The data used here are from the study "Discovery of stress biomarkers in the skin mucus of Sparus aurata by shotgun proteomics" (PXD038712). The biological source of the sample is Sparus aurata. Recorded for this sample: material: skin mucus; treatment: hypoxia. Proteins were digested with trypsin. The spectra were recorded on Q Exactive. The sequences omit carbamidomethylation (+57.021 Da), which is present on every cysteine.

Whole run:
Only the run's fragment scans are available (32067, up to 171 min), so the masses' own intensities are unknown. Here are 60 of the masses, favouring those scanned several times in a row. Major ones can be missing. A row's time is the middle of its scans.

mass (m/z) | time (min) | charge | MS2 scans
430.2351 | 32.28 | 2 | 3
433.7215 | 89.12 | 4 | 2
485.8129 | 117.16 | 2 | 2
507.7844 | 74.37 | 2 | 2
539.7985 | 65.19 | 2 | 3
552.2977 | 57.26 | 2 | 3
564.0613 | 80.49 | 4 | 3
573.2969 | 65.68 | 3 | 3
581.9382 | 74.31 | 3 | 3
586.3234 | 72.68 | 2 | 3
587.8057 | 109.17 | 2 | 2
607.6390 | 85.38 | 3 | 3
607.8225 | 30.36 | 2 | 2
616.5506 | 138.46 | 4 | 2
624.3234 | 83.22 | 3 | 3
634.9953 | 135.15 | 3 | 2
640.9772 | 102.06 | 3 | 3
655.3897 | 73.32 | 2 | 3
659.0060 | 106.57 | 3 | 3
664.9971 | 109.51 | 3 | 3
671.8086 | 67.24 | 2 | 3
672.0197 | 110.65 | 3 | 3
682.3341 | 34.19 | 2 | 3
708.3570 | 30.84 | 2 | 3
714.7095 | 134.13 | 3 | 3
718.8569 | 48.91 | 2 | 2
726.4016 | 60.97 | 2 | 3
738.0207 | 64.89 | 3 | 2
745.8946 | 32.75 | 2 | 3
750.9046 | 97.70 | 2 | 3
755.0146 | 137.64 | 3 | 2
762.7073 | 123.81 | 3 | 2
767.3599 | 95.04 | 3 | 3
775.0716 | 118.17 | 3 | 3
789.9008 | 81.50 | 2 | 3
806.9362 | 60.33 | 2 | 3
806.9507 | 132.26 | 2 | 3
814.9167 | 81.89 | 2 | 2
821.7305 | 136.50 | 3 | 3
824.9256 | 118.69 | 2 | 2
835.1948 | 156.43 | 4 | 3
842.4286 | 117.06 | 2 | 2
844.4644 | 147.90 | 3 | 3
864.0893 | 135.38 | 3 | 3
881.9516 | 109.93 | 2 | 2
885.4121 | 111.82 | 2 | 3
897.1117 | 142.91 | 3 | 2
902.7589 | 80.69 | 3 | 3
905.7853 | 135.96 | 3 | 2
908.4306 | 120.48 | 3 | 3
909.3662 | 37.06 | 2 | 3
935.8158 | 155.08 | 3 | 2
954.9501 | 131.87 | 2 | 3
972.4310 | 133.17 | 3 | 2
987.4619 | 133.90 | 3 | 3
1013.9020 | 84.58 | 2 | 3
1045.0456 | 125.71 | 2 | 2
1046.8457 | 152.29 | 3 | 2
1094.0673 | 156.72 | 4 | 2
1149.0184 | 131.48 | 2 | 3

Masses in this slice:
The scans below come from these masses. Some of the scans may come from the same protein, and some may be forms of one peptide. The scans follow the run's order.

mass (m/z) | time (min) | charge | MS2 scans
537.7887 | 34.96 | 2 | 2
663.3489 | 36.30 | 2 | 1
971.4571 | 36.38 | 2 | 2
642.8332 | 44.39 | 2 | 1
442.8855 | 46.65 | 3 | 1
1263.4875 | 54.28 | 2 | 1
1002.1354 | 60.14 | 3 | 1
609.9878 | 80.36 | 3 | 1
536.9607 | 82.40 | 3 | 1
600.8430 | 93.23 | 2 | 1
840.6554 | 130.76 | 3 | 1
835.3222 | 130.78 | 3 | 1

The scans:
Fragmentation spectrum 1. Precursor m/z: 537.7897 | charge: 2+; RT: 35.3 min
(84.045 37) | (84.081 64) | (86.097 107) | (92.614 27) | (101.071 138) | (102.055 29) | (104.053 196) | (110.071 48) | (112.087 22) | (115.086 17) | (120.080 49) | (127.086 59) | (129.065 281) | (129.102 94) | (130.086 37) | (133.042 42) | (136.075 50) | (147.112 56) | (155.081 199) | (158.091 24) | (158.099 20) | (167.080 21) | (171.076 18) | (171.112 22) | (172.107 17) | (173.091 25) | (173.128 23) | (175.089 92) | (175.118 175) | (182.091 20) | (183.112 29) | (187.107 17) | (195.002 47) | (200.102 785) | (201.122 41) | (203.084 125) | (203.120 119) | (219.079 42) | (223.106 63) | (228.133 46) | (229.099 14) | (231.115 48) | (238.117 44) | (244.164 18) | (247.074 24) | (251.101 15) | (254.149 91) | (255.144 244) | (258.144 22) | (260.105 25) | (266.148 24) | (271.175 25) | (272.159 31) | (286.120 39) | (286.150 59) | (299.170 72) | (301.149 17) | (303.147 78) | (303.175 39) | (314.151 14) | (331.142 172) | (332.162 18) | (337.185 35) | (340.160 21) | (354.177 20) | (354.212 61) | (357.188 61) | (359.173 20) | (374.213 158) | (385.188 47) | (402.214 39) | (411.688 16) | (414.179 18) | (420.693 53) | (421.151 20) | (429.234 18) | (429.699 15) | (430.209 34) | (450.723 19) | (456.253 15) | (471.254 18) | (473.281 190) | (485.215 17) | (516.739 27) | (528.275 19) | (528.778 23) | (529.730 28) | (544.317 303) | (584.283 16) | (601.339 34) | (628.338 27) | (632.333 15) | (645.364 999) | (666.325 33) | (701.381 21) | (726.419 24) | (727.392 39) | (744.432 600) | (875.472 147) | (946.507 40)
Annotated peaks: 84.045 is imm(Q-NH3); 101.071 is a2; 104.053 is imm(M); 112.087 is imm(R-NH3); 129.065 is b2; 155.081 is internal TA-H2O; 158.091 is y1-NH3; 171.112 is internal AV; 172.107 is a3; 173.091 is internal TA; 173.128 is internal VT-CO; 175.089 is internal AM-CO; 175.118 is y1; 182.091 is b3-H2O; 183.112 is internal VT-H2O; 200.102 is b3; 201.122 is internal VT; 203.084 is internal AM; 203.120 is internal MV-CO; 231.115 is internal MV; 254.149 is internal VTA-H2O; 272.159 is internal VTA; 286.150 is y2-NH3; 299.170 is internal VAQ; 303.147 is a4; 303.175 is y2; 314.151 is internal MVT-H2O; 331.142 is b4; 332.162 is internal MVT; 357.188 is y3-NH3; 374.213 is y3; 402.214 is a5; 429.234 is y8-H2O^2+; 430.209 is b5; 456.253 is y4-NH3; 473.281 is y4; 528.778 is p-H2O^2+; 544.317 is y5; 584.283 is b7-H2O; 628.338 is y6-NH3; 645.364 is y6; 726.419 is y7-H2O; 744.432 is y7; 875.472 is y8; 946.507 is y9
Sequences that fit:
  GAAMVTAVAQR	0.99
Source protein: Phosphotransferase (LOC115594786, A0A671VAV2)

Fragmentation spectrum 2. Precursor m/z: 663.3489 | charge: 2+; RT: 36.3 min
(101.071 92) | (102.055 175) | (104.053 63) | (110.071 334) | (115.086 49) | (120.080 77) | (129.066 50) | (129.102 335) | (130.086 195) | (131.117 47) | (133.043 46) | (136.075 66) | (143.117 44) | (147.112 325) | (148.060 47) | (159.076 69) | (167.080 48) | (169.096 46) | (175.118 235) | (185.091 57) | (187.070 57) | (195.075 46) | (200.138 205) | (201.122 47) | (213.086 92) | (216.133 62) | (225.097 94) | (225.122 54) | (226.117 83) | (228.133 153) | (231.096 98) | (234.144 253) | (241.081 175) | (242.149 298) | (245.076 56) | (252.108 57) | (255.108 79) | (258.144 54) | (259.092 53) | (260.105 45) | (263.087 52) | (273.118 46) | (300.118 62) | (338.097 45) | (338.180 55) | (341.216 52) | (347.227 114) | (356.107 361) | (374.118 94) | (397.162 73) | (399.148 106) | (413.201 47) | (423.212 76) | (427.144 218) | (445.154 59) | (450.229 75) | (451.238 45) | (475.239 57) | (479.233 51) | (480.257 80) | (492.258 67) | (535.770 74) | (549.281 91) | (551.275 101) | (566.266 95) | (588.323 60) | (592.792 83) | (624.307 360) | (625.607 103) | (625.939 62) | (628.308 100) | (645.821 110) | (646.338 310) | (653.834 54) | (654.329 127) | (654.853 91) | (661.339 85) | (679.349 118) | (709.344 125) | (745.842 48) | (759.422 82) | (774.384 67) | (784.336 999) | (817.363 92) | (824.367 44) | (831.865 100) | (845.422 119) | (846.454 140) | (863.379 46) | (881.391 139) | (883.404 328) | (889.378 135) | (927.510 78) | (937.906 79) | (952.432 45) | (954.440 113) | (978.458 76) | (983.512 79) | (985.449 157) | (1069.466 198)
Annotated peaks: 110.071 is imm(H); 129.102 is y1-H2O; 130.086 is y1-NH3; 147.112 is y1; 200.138 is a2; 216.133 is y2-H2O; 228.133 is b2; 234.144 is y2; 300.118 is internal PSD; 338.180 is internal HSL; 347.227 is y3; 413.201 is internal LPSD; 423.212 is b8-H2O^2+; 451.238 is a4; 479.233 is b4; 492.258 is y9^2+; 549.281 is y5; 566.266 is b5; 646.338 is y6; 653.834 is p-H2O^2+; 654.329 is p-NH3^2+; 661.339 is b6-H2O; 679.349 is b6; 759.422 is y7; 845.422 is b8-H2O; 846.454 is y8; 978.458 is b9; 983.512 is y9
Sequences that fit:
  NLNHSLPSDLSK at M+1	0.99
Source protein: non-specific serine/threonine protein kinase (STK38, A0A671VT25)

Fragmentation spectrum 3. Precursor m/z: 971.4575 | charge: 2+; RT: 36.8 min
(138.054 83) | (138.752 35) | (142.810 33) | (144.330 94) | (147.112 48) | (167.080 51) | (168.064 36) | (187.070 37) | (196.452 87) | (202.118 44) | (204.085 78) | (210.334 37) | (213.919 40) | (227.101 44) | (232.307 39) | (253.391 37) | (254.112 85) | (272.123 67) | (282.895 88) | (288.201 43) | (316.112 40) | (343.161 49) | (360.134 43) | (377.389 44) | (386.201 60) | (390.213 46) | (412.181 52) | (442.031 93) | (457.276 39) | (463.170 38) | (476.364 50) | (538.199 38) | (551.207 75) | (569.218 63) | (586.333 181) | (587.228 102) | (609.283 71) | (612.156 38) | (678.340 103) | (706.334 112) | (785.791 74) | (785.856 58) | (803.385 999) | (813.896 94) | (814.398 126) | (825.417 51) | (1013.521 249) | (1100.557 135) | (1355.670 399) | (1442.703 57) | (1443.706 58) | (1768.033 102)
Annotated peaks: 147.112 is y1; 187.070 is b2; 227.101 is internal EP; 254.112 is internal PSS-H2O; 272.123 is internal PSS; 316.112 is b3; 343.161 is internal SPGT; 569.218 is b6-H2O; 587.228 is b6; 609.283 is y6; 678.340 is y14^2+; 706.334 is y7; 803.385 is y8; 813.896 is y17^2+; 814.398 is y17^2+ iso1; 1013.521 is y10; 1100.557 is y11; 1355.670 is y14; 1442.703 is y15; 1443.706 is y15 iso1
Sequences that fit:
  EGEPSSPGTSPLPPSSNSSK	0.99
Source protein: Eukaryotic translation initiation factor 4B (EIF4B, A0A671XHA2)

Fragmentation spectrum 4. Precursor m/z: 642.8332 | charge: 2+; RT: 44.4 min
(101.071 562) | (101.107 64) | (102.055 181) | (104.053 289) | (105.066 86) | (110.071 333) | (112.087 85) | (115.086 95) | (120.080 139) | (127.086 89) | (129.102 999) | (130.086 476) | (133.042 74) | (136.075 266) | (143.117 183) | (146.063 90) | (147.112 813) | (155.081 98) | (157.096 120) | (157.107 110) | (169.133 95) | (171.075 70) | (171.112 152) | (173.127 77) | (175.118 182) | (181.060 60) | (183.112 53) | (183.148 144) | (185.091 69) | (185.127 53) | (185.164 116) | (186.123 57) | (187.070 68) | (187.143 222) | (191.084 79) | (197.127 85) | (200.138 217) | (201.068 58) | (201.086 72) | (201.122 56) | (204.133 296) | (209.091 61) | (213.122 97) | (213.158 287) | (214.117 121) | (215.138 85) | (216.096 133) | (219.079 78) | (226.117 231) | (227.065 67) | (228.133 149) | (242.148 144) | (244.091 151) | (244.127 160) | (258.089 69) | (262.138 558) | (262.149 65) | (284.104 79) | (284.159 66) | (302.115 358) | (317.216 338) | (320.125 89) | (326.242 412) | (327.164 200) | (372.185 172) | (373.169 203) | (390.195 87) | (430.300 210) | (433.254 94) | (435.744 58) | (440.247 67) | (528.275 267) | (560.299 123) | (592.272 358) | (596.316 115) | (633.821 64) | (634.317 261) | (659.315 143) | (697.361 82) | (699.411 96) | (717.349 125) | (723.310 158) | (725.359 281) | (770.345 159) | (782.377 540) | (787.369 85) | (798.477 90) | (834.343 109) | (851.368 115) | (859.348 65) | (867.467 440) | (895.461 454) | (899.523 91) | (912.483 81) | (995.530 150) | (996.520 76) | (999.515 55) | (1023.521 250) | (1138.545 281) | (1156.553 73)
Annotated peaks: 101.071 is imm(Q); 101.107 is imm(K); 102.055 is imm(E); 112.087 is imm(R-NH3); 129.102 is y1-H2O; 130.086 is y1-NH3; 136.075 is imm(Y); 147.112 is y1; 244.127 is y2-H2O; 262.138 is y2; 372.185 is y3-H2O; 373.169 is y3-NH3; 390.195 is y3; 433.254 is b3; 560.299 is y5; 596.316 is b4; 633.821 is p-H2O^2+; 634.317 is p-NH3^2+; 697.361 is a5; 725.359 is b5; 782.377 is b6; 867.467 is a7; 895.461 is b7; 995.530 is a8; 1023.521 is b8; 1138.545 is b9
Sequences that fit:
  RLYYEGLQDK	0.99
Source protein: Hepatocyte growth factor-regulated tyrosine kinase substrate (HGS, A0A671YZG8)
Likely interfering peptide: MSTIQMPSGGM[Oxidation]K, 2+, precursor 642.29. Ions: 219.079 is b2; 320.125 is b3; 592.272 is y6; 723.310 is y7; 851.368 is y8

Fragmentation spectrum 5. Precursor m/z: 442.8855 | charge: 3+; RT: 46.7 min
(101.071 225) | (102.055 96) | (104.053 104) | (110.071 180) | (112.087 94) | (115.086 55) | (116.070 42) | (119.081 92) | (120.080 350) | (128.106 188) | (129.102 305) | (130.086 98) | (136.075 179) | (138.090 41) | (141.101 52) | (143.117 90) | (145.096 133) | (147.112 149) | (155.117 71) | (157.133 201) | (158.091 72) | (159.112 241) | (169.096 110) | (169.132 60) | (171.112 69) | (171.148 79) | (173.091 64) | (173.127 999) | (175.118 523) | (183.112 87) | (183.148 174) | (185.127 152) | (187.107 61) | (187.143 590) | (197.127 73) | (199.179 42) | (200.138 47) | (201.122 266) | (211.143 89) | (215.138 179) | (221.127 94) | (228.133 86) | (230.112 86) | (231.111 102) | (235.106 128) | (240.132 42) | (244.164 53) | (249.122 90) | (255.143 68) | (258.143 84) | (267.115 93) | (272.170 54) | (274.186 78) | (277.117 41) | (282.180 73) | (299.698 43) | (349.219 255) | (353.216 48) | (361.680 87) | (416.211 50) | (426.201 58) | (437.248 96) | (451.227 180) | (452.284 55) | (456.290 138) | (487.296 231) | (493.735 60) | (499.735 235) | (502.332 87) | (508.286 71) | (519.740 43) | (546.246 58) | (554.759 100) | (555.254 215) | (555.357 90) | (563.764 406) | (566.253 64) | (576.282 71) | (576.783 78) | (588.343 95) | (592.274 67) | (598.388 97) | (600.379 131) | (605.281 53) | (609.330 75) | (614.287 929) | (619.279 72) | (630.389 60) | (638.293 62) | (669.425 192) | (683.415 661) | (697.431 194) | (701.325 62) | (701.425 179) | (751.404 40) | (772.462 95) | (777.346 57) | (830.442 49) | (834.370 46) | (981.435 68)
Annotated peaks: 101.071 is imm(Q); 102.055 is imm(E); 112.087 is imm(R-NH3); 120.080 is imm(F); 158.091 is y1-NH3; 173.127 is a2; 175.118 is y1; 183.112 is b2-H2O; 201.122 is b2; 361.680 is y5^2+; 426.201 is y6^2+; 451.227 is y3; 499.735 is y7^2+; 554.759 is y8-H2O^2+; 555.254 is y8-NH3^2+; 563.764 is y8^2+; 566.253 is y4; 614.287 is y9^2+; 834.370 is y6-NH3; 981.435 is y7-NH3
Sequences that fit:
  VTQFERDFER	0.99
Source protein: Sorting nexin-1 (SNX1, A0A671VPE9)
Likely interfering peptide: TVGAVALPR, 2+, precursor 442.27. Ions: 258.143 is b3; 272.170 is y2; 456.290 is y4; 555.357 is y5; 683.415 is y7

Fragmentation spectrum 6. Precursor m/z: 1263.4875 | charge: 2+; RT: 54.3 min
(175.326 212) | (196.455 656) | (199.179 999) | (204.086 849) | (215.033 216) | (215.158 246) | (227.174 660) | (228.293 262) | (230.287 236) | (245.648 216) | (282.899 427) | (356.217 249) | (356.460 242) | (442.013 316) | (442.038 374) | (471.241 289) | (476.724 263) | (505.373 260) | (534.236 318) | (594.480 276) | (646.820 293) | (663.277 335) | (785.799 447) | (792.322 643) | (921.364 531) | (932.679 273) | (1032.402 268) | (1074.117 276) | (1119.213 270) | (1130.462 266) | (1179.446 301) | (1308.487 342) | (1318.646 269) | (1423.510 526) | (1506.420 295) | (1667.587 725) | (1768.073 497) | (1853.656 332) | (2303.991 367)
Annotated peaks: 199.179 is a2; 227.174 is b2; 356.217 is b3; 471.241 is b4; 534.236 is y4; 663.277 is y5; 792.322 is y6; 921.364 is y7; 1032.402 is y8-H2O; 1179.446 is y9; 1308.487 is y10; 1423.510 is y11; 1667.587 is y13; 1853.656 is y15
Sequences that fit:
  LLEDSDGEDEDEEEEEEEEEK	0.90
Source protein: Phosphotransferase (LOC115594786, A0A671VAV2)

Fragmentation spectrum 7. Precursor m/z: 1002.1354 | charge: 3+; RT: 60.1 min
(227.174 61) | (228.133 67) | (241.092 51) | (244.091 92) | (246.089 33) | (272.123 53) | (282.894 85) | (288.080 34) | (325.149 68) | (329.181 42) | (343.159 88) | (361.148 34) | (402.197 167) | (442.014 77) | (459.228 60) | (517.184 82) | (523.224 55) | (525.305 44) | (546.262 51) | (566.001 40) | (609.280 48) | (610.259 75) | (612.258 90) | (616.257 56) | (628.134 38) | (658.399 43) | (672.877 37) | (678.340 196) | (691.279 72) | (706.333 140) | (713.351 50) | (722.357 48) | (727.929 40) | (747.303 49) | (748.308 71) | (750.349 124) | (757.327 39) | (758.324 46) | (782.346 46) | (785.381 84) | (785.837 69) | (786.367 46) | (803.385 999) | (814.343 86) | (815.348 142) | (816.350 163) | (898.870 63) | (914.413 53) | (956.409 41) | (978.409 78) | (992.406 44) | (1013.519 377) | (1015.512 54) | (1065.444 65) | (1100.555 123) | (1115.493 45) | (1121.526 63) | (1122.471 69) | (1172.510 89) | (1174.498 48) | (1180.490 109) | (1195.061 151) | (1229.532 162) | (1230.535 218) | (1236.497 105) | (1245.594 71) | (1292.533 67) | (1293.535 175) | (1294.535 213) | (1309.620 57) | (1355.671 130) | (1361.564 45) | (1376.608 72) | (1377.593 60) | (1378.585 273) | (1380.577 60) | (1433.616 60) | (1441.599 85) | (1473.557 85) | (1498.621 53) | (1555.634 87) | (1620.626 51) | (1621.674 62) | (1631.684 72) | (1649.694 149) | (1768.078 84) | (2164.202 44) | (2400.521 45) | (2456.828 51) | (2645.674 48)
Relative to scan 3, this peptide measures about 1062.48 Da heavier. Recurring here: scan 3's y6, y7, y8, y10, y11, y14 and y14^2+. Shifted by that mass: scan 3's b3 to 1378.585 (b13 here), b6 to 1649.694 (b16 here).
Annotated peaks: 244.091 is internal EN; 272.123 is internal PSS; 325.149 is internal NEV-H2O; 343.159 is internal NEV; 402.197 is y8^2+; 517.184 is b5; 609.280 is y6; 616.257 is b6; 678.340 is y14^2+; 706.333 is y7; 785.381 is y8-H2O; 803.385 is y8; 816.350 is b16-H2O^2+; 1013.519 is y10; 1100.555 is y11; 1121.526 is y23^2+; 1174.498 is b11-H2O; 1195.061 is y24^2+; 1355.671 is y14; 1361.564 is b13-NH3; 1377.593 is b28-NH3^2+; 1378.585 is b13; 1631.684 is b16-H2O; 1649.694 is b16
Sequences that fit:
  SGENEVFSGREGEPSSPGTSPLPPSSNSSK	0.90
Source protein: Eukaryotic translation initiation factor 4B (EIF4B, A0A671XHA2)

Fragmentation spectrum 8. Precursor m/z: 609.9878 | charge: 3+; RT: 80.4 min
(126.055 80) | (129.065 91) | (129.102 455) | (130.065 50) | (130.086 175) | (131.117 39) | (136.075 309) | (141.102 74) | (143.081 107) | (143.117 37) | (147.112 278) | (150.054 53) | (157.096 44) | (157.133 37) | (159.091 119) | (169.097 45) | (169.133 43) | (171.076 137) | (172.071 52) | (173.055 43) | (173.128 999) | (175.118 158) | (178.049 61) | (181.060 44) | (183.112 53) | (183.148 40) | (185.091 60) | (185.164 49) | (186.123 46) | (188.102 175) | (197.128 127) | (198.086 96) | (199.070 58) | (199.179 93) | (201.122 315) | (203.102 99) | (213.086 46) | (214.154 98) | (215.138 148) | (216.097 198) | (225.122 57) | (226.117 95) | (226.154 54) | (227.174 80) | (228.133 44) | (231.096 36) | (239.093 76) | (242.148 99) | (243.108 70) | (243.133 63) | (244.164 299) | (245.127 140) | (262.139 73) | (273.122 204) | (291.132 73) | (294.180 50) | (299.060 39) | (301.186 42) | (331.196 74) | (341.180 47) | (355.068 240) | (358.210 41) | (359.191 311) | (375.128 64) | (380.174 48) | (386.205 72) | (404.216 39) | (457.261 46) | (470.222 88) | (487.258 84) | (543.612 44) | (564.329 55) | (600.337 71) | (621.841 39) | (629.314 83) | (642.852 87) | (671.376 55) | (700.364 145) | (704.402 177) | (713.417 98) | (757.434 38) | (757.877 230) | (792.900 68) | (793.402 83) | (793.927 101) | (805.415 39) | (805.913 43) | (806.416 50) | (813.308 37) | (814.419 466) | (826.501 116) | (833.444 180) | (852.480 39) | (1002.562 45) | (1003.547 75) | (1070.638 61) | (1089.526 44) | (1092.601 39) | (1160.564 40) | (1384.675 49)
Annotated peaks: nothing assigned
Sequences that fit: no peptide assigned

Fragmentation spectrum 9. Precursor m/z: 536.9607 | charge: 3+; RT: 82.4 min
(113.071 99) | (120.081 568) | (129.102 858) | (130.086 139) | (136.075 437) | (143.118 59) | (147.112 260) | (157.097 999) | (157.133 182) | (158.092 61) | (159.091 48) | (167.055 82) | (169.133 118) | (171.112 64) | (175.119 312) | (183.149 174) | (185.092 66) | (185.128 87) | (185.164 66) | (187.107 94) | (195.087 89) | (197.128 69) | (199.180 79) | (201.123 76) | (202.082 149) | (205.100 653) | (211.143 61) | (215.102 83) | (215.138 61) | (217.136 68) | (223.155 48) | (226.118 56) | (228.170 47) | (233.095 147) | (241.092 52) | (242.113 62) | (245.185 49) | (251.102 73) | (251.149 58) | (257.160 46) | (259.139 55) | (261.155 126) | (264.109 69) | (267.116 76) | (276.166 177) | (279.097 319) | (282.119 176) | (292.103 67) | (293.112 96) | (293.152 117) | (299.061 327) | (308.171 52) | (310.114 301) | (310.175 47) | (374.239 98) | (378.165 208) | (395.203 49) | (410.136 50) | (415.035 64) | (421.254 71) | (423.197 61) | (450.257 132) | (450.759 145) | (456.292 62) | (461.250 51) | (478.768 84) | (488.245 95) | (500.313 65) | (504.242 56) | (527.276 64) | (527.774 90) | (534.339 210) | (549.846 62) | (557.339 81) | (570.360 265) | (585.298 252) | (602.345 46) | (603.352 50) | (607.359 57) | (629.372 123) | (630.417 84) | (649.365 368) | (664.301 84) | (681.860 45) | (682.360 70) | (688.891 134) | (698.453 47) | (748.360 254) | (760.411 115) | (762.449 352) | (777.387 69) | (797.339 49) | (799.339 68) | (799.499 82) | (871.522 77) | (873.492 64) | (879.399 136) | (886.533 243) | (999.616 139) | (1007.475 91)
Annotated peaks: 129.102 is y1-H2O; 130.086 is y1-NH3; 136.075 is imm(Y); 147.112 is y1; 205.100 is a2; 233.095 is b2; 261.155 is y2; 374.239 is y3; 378.165 is internal YDV; 410.136 is internal MYD; 500.313 is y9^2+; 549.846 is y10^2+; 570.360 is y5; 607.359 is y11^2+; 688.891 is y12^2+; 698.453 is y6; 799.499 is y7; 886.533 is y8; 999.616 is y9
Sequences that fit:
  TMYDVLSTKPVLNK	0.99
Source protein: Acid ceramidase (ASAH1, A0A671Y9I3)

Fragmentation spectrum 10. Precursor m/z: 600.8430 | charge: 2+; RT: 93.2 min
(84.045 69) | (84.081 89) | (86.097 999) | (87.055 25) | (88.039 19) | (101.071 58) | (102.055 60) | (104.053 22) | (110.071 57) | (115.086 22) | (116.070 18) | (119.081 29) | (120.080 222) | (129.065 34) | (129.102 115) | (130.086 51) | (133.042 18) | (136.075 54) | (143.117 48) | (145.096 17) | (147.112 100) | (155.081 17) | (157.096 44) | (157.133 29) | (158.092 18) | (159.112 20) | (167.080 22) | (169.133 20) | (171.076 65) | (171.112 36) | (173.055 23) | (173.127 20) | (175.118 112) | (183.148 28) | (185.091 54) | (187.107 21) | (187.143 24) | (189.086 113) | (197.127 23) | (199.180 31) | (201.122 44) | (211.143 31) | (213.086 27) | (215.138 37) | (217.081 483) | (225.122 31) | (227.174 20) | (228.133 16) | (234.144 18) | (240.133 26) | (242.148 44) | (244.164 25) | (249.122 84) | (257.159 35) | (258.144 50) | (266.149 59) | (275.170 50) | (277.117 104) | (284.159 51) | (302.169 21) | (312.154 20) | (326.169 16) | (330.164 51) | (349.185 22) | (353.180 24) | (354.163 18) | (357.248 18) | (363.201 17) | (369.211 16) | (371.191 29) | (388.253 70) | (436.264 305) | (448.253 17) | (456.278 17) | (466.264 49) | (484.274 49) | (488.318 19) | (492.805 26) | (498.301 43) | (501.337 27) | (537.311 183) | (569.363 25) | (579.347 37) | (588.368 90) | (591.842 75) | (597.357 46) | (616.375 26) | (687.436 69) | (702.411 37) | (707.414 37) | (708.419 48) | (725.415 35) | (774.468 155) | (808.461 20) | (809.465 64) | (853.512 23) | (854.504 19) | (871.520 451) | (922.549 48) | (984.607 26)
Annotated peaks: 84.045 is imm(Q-NH3); 84.081 is imm(K-NH3); 86.097 is imm(L/I); 88.039 is imm(D); 101.071 is imm(Q); 129.102 is y1-H2O; 130.086 is y1-NH3; 147.112 is y1; 157.096 is internal PS-CO; 159.112 is internal SV-CO; 167.080 is internal PS-H2O; 173.127 is internal SL-CO; 183.148 is internal LP-CO; 185.091 is internal PS; 187.107 is internal SV; 189.086 is a2; 199.180 is internal LL-CO; 201.122 is internal SL; 211.143 is internal LP; 217.081 is b2; 227.174 is internal LL; 242.148 is internal LQ; 257.159 is y2-H2O; 258.144 is y2-NH3; 266.149 is internal PSV-H2O; 275.170 is y2; 284.159 is internal PSV; 302.169 is a3; 312.154 is b3-H2O; 326.169 is internal DLP; 330.164 is b3; 371.191 is internal PSVS; 388.253 is y3; 436.264 is y8^2+; 484.274 is internal PSVSL; 492.805 is y9^2+; 501.337 is y4; 588.368 is y5; 591.842 is p-H2O^2+; 597.357 is internal PSVSLL; 687.436 is y6; 774.468 is y7; 853.512 is y8-H2O; 871.520 is y8; 984.607 is y9
Sequences that fit:
  TDLPSVSLLQK	0.99
Source protein: a variant or close relative of Ig-like domain-containing protein (LOC115579001, A0A671XE95)

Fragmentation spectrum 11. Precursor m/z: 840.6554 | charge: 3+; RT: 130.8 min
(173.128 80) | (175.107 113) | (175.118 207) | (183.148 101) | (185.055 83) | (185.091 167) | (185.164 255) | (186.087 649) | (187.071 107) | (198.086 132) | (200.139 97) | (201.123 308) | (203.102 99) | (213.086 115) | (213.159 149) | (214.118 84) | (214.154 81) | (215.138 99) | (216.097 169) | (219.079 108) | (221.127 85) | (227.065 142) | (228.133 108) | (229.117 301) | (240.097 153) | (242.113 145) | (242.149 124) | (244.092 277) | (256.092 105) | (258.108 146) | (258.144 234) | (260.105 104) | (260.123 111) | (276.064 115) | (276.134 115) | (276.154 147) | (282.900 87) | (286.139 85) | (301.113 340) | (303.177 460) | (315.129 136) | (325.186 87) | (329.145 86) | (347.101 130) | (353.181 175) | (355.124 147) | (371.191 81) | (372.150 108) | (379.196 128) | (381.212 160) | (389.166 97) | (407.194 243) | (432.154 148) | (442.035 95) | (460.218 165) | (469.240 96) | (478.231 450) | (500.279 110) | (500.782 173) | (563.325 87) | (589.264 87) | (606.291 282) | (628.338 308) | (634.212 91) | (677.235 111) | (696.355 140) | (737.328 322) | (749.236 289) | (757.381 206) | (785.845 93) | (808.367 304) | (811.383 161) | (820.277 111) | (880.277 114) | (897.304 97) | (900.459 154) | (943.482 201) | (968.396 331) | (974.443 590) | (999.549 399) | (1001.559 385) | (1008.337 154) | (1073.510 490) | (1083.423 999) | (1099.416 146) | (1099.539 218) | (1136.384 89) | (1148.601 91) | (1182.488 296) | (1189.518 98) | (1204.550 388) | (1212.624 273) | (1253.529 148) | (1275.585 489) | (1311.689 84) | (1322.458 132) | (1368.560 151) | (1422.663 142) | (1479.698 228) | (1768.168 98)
Annotated peaks: 186.087 is b2; 258.144 is y2-H2O; 276.154 is y2; 286.139 is internal DAV; 301.113 is b3; 315.129 is internal QDA; 347.101 is internal DCA; 372.150 is internal QQD; 407.194 is y3; 432.154 is b4; 460.218 is y4-H2O; 478.231 is y4; 589.264 is y5-NH3; 606.291 is y5; 634.212 is b6; 737.328 is y6; 749.236 is b7; 808.367 is y7; 968.396 is y8; 1083.423 is y9; 1182.488 is y10; 1253.529 is y11; 1368.560 is y12
Sequences that fit:
  NADMSDDM[Oxidation]QQDAVDCAMQAMEK	0.99
Source protein: a variant or close relative of Dynein light chain (dynll1, A0A671YLY3)

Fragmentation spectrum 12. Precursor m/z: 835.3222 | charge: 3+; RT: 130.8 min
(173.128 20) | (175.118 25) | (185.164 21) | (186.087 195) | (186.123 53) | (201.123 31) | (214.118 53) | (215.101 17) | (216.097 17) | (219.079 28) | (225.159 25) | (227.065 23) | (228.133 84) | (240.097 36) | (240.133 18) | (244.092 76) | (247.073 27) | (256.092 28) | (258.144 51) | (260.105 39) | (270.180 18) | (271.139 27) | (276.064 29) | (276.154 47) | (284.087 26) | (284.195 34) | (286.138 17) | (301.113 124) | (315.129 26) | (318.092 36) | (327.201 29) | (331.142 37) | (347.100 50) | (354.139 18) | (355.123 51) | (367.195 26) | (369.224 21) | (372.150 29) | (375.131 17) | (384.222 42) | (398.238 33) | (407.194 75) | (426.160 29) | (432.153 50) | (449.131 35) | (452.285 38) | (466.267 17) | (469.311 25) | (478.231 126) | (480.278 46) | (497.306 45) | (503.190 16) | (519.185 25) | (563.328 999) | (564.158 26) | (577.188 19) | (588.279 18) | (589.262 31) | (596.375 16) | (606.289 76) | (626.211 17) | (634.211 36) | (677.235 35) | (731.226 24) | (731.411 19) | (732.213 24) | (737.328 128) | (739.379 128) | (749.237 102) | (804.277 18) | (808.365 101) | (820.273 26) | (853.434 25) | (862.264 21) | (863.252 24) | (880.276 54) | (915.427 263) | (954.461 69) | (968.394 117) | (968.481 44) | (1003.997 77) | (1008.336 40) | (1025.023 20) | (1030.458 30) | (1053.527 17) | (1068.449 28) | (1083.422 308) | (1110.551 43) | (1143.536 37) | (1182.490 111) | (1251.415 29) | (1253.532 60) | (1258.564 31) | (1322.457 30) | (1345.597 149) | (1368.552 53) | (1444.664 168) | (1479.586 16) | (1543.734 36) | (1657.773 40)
Relative to scan 11, the neutral mass is about 16.00 Da lighter. Recurring here: scan 11's y5, y6, y7, y8, y9, y10, y11 and y12.
Annotated peaks: 186.087 is b2; 258.144 is y2-H2O; 276.154 is y2; 284.087 is b3-NH3; 286.138 is internal DAV; 301.113 is b3; 315.129 is internal QDA; 318.092 is internal SDD; 331.142 is internal AMQ; 347.100 is internal DCA; 372.150 is internal QQD; 375.131 is internal DMQ; 407.194 is y3; 432.153 is b4; 449.131 is internal DMSD; 478.231 is y4; 503.190 is internal DMQQ; 519.185 is b5; 588.279 is y5-H2O; 589.262 is y5-NH3; 606.289 is y5; 634.211 is b6; 731.226 is b7-H2O; 732.213 is b7-NH3; 737.328 is y6; 749.237 is b7; 808.365 is y7; 862.264 is b8-H2O; 863.252 is b8-NH3; 880.276 is b8; 968.394 is y8; 1008.336 is b9; 1083.422 is y9; 1182.490 is y10; 1251.415 is b11; 1253.532 is y11; 1322.457 is b12; 1368.552 is y12; 1479.586 is y13-NH3
Sequences that fit:
  NADMSDDMQQDAVDCAMQAMEK	0.99
Source protein: a variant or close relative of Dynein light chain (dynll1, A0A671YLY3)
Likely interfering peptide: GLINVVSDIDPSQFRPSDPPPPR, 3+, precursor 835.10. Ions: 175.118 is y1; 284.195 is b3; 369.224 is y3; 398.238 is b4; 497.306 is b5; 563.328 is y5; 596.375 is b6

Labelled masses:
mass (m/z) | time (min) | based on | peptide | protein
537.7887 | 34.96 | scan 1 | GAAMVTAVAQR | Phosphotransferase (A0A671VAV2)
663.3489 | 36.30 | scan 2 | NLNHSLPSDLSK at M+1 | STK38
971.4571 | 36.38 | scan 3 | EGEPSSPGTSPLPPSSNSSK | EIF4B
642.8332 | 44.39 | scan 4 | RLYYEGLQDK | HGS
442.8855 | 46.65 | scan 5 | VTQFERDFER | SNX1
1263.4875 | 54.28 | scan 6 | LLEDSDGEDEDEEEEEEEEEK | Phosphotransferase (A0A671VAV2)
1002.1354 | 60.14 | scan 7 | SGENEVFSGREGEPSSPGTSPLPPSSNSSK | EIF4B
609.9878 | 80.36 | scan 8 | unlabelled | -
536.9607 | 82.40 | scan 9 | TMYDVLSTKPVLNK | ASAH1
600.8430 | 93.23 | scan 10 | TDLPSVSLLQK | a variant or close relative of Ig-like domain-containing protein (A0A671XE95)
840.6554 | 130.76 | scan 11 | NADMSDDM[Oxidation]QQDAVDCAMQAMEK | a variant or close relative of dynll1
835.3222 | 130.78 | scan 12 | NADMSDDMQQDAVDCAMQAMEK | a variant or close relative of dynll1

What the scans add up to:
- Scans 1 and 6: 2 peptides of Phosphotransferase (LOC115594786, A0A671VAV2). These scans cover residues 418-428 and 435-455 of its 455 residues.
- Scans 3 and 7: 2 peptides of Eukaryotic translation initiation factor 4B (EIF4B, A0A671XHA2). These scans cover residues 464-493 of its 647 residues.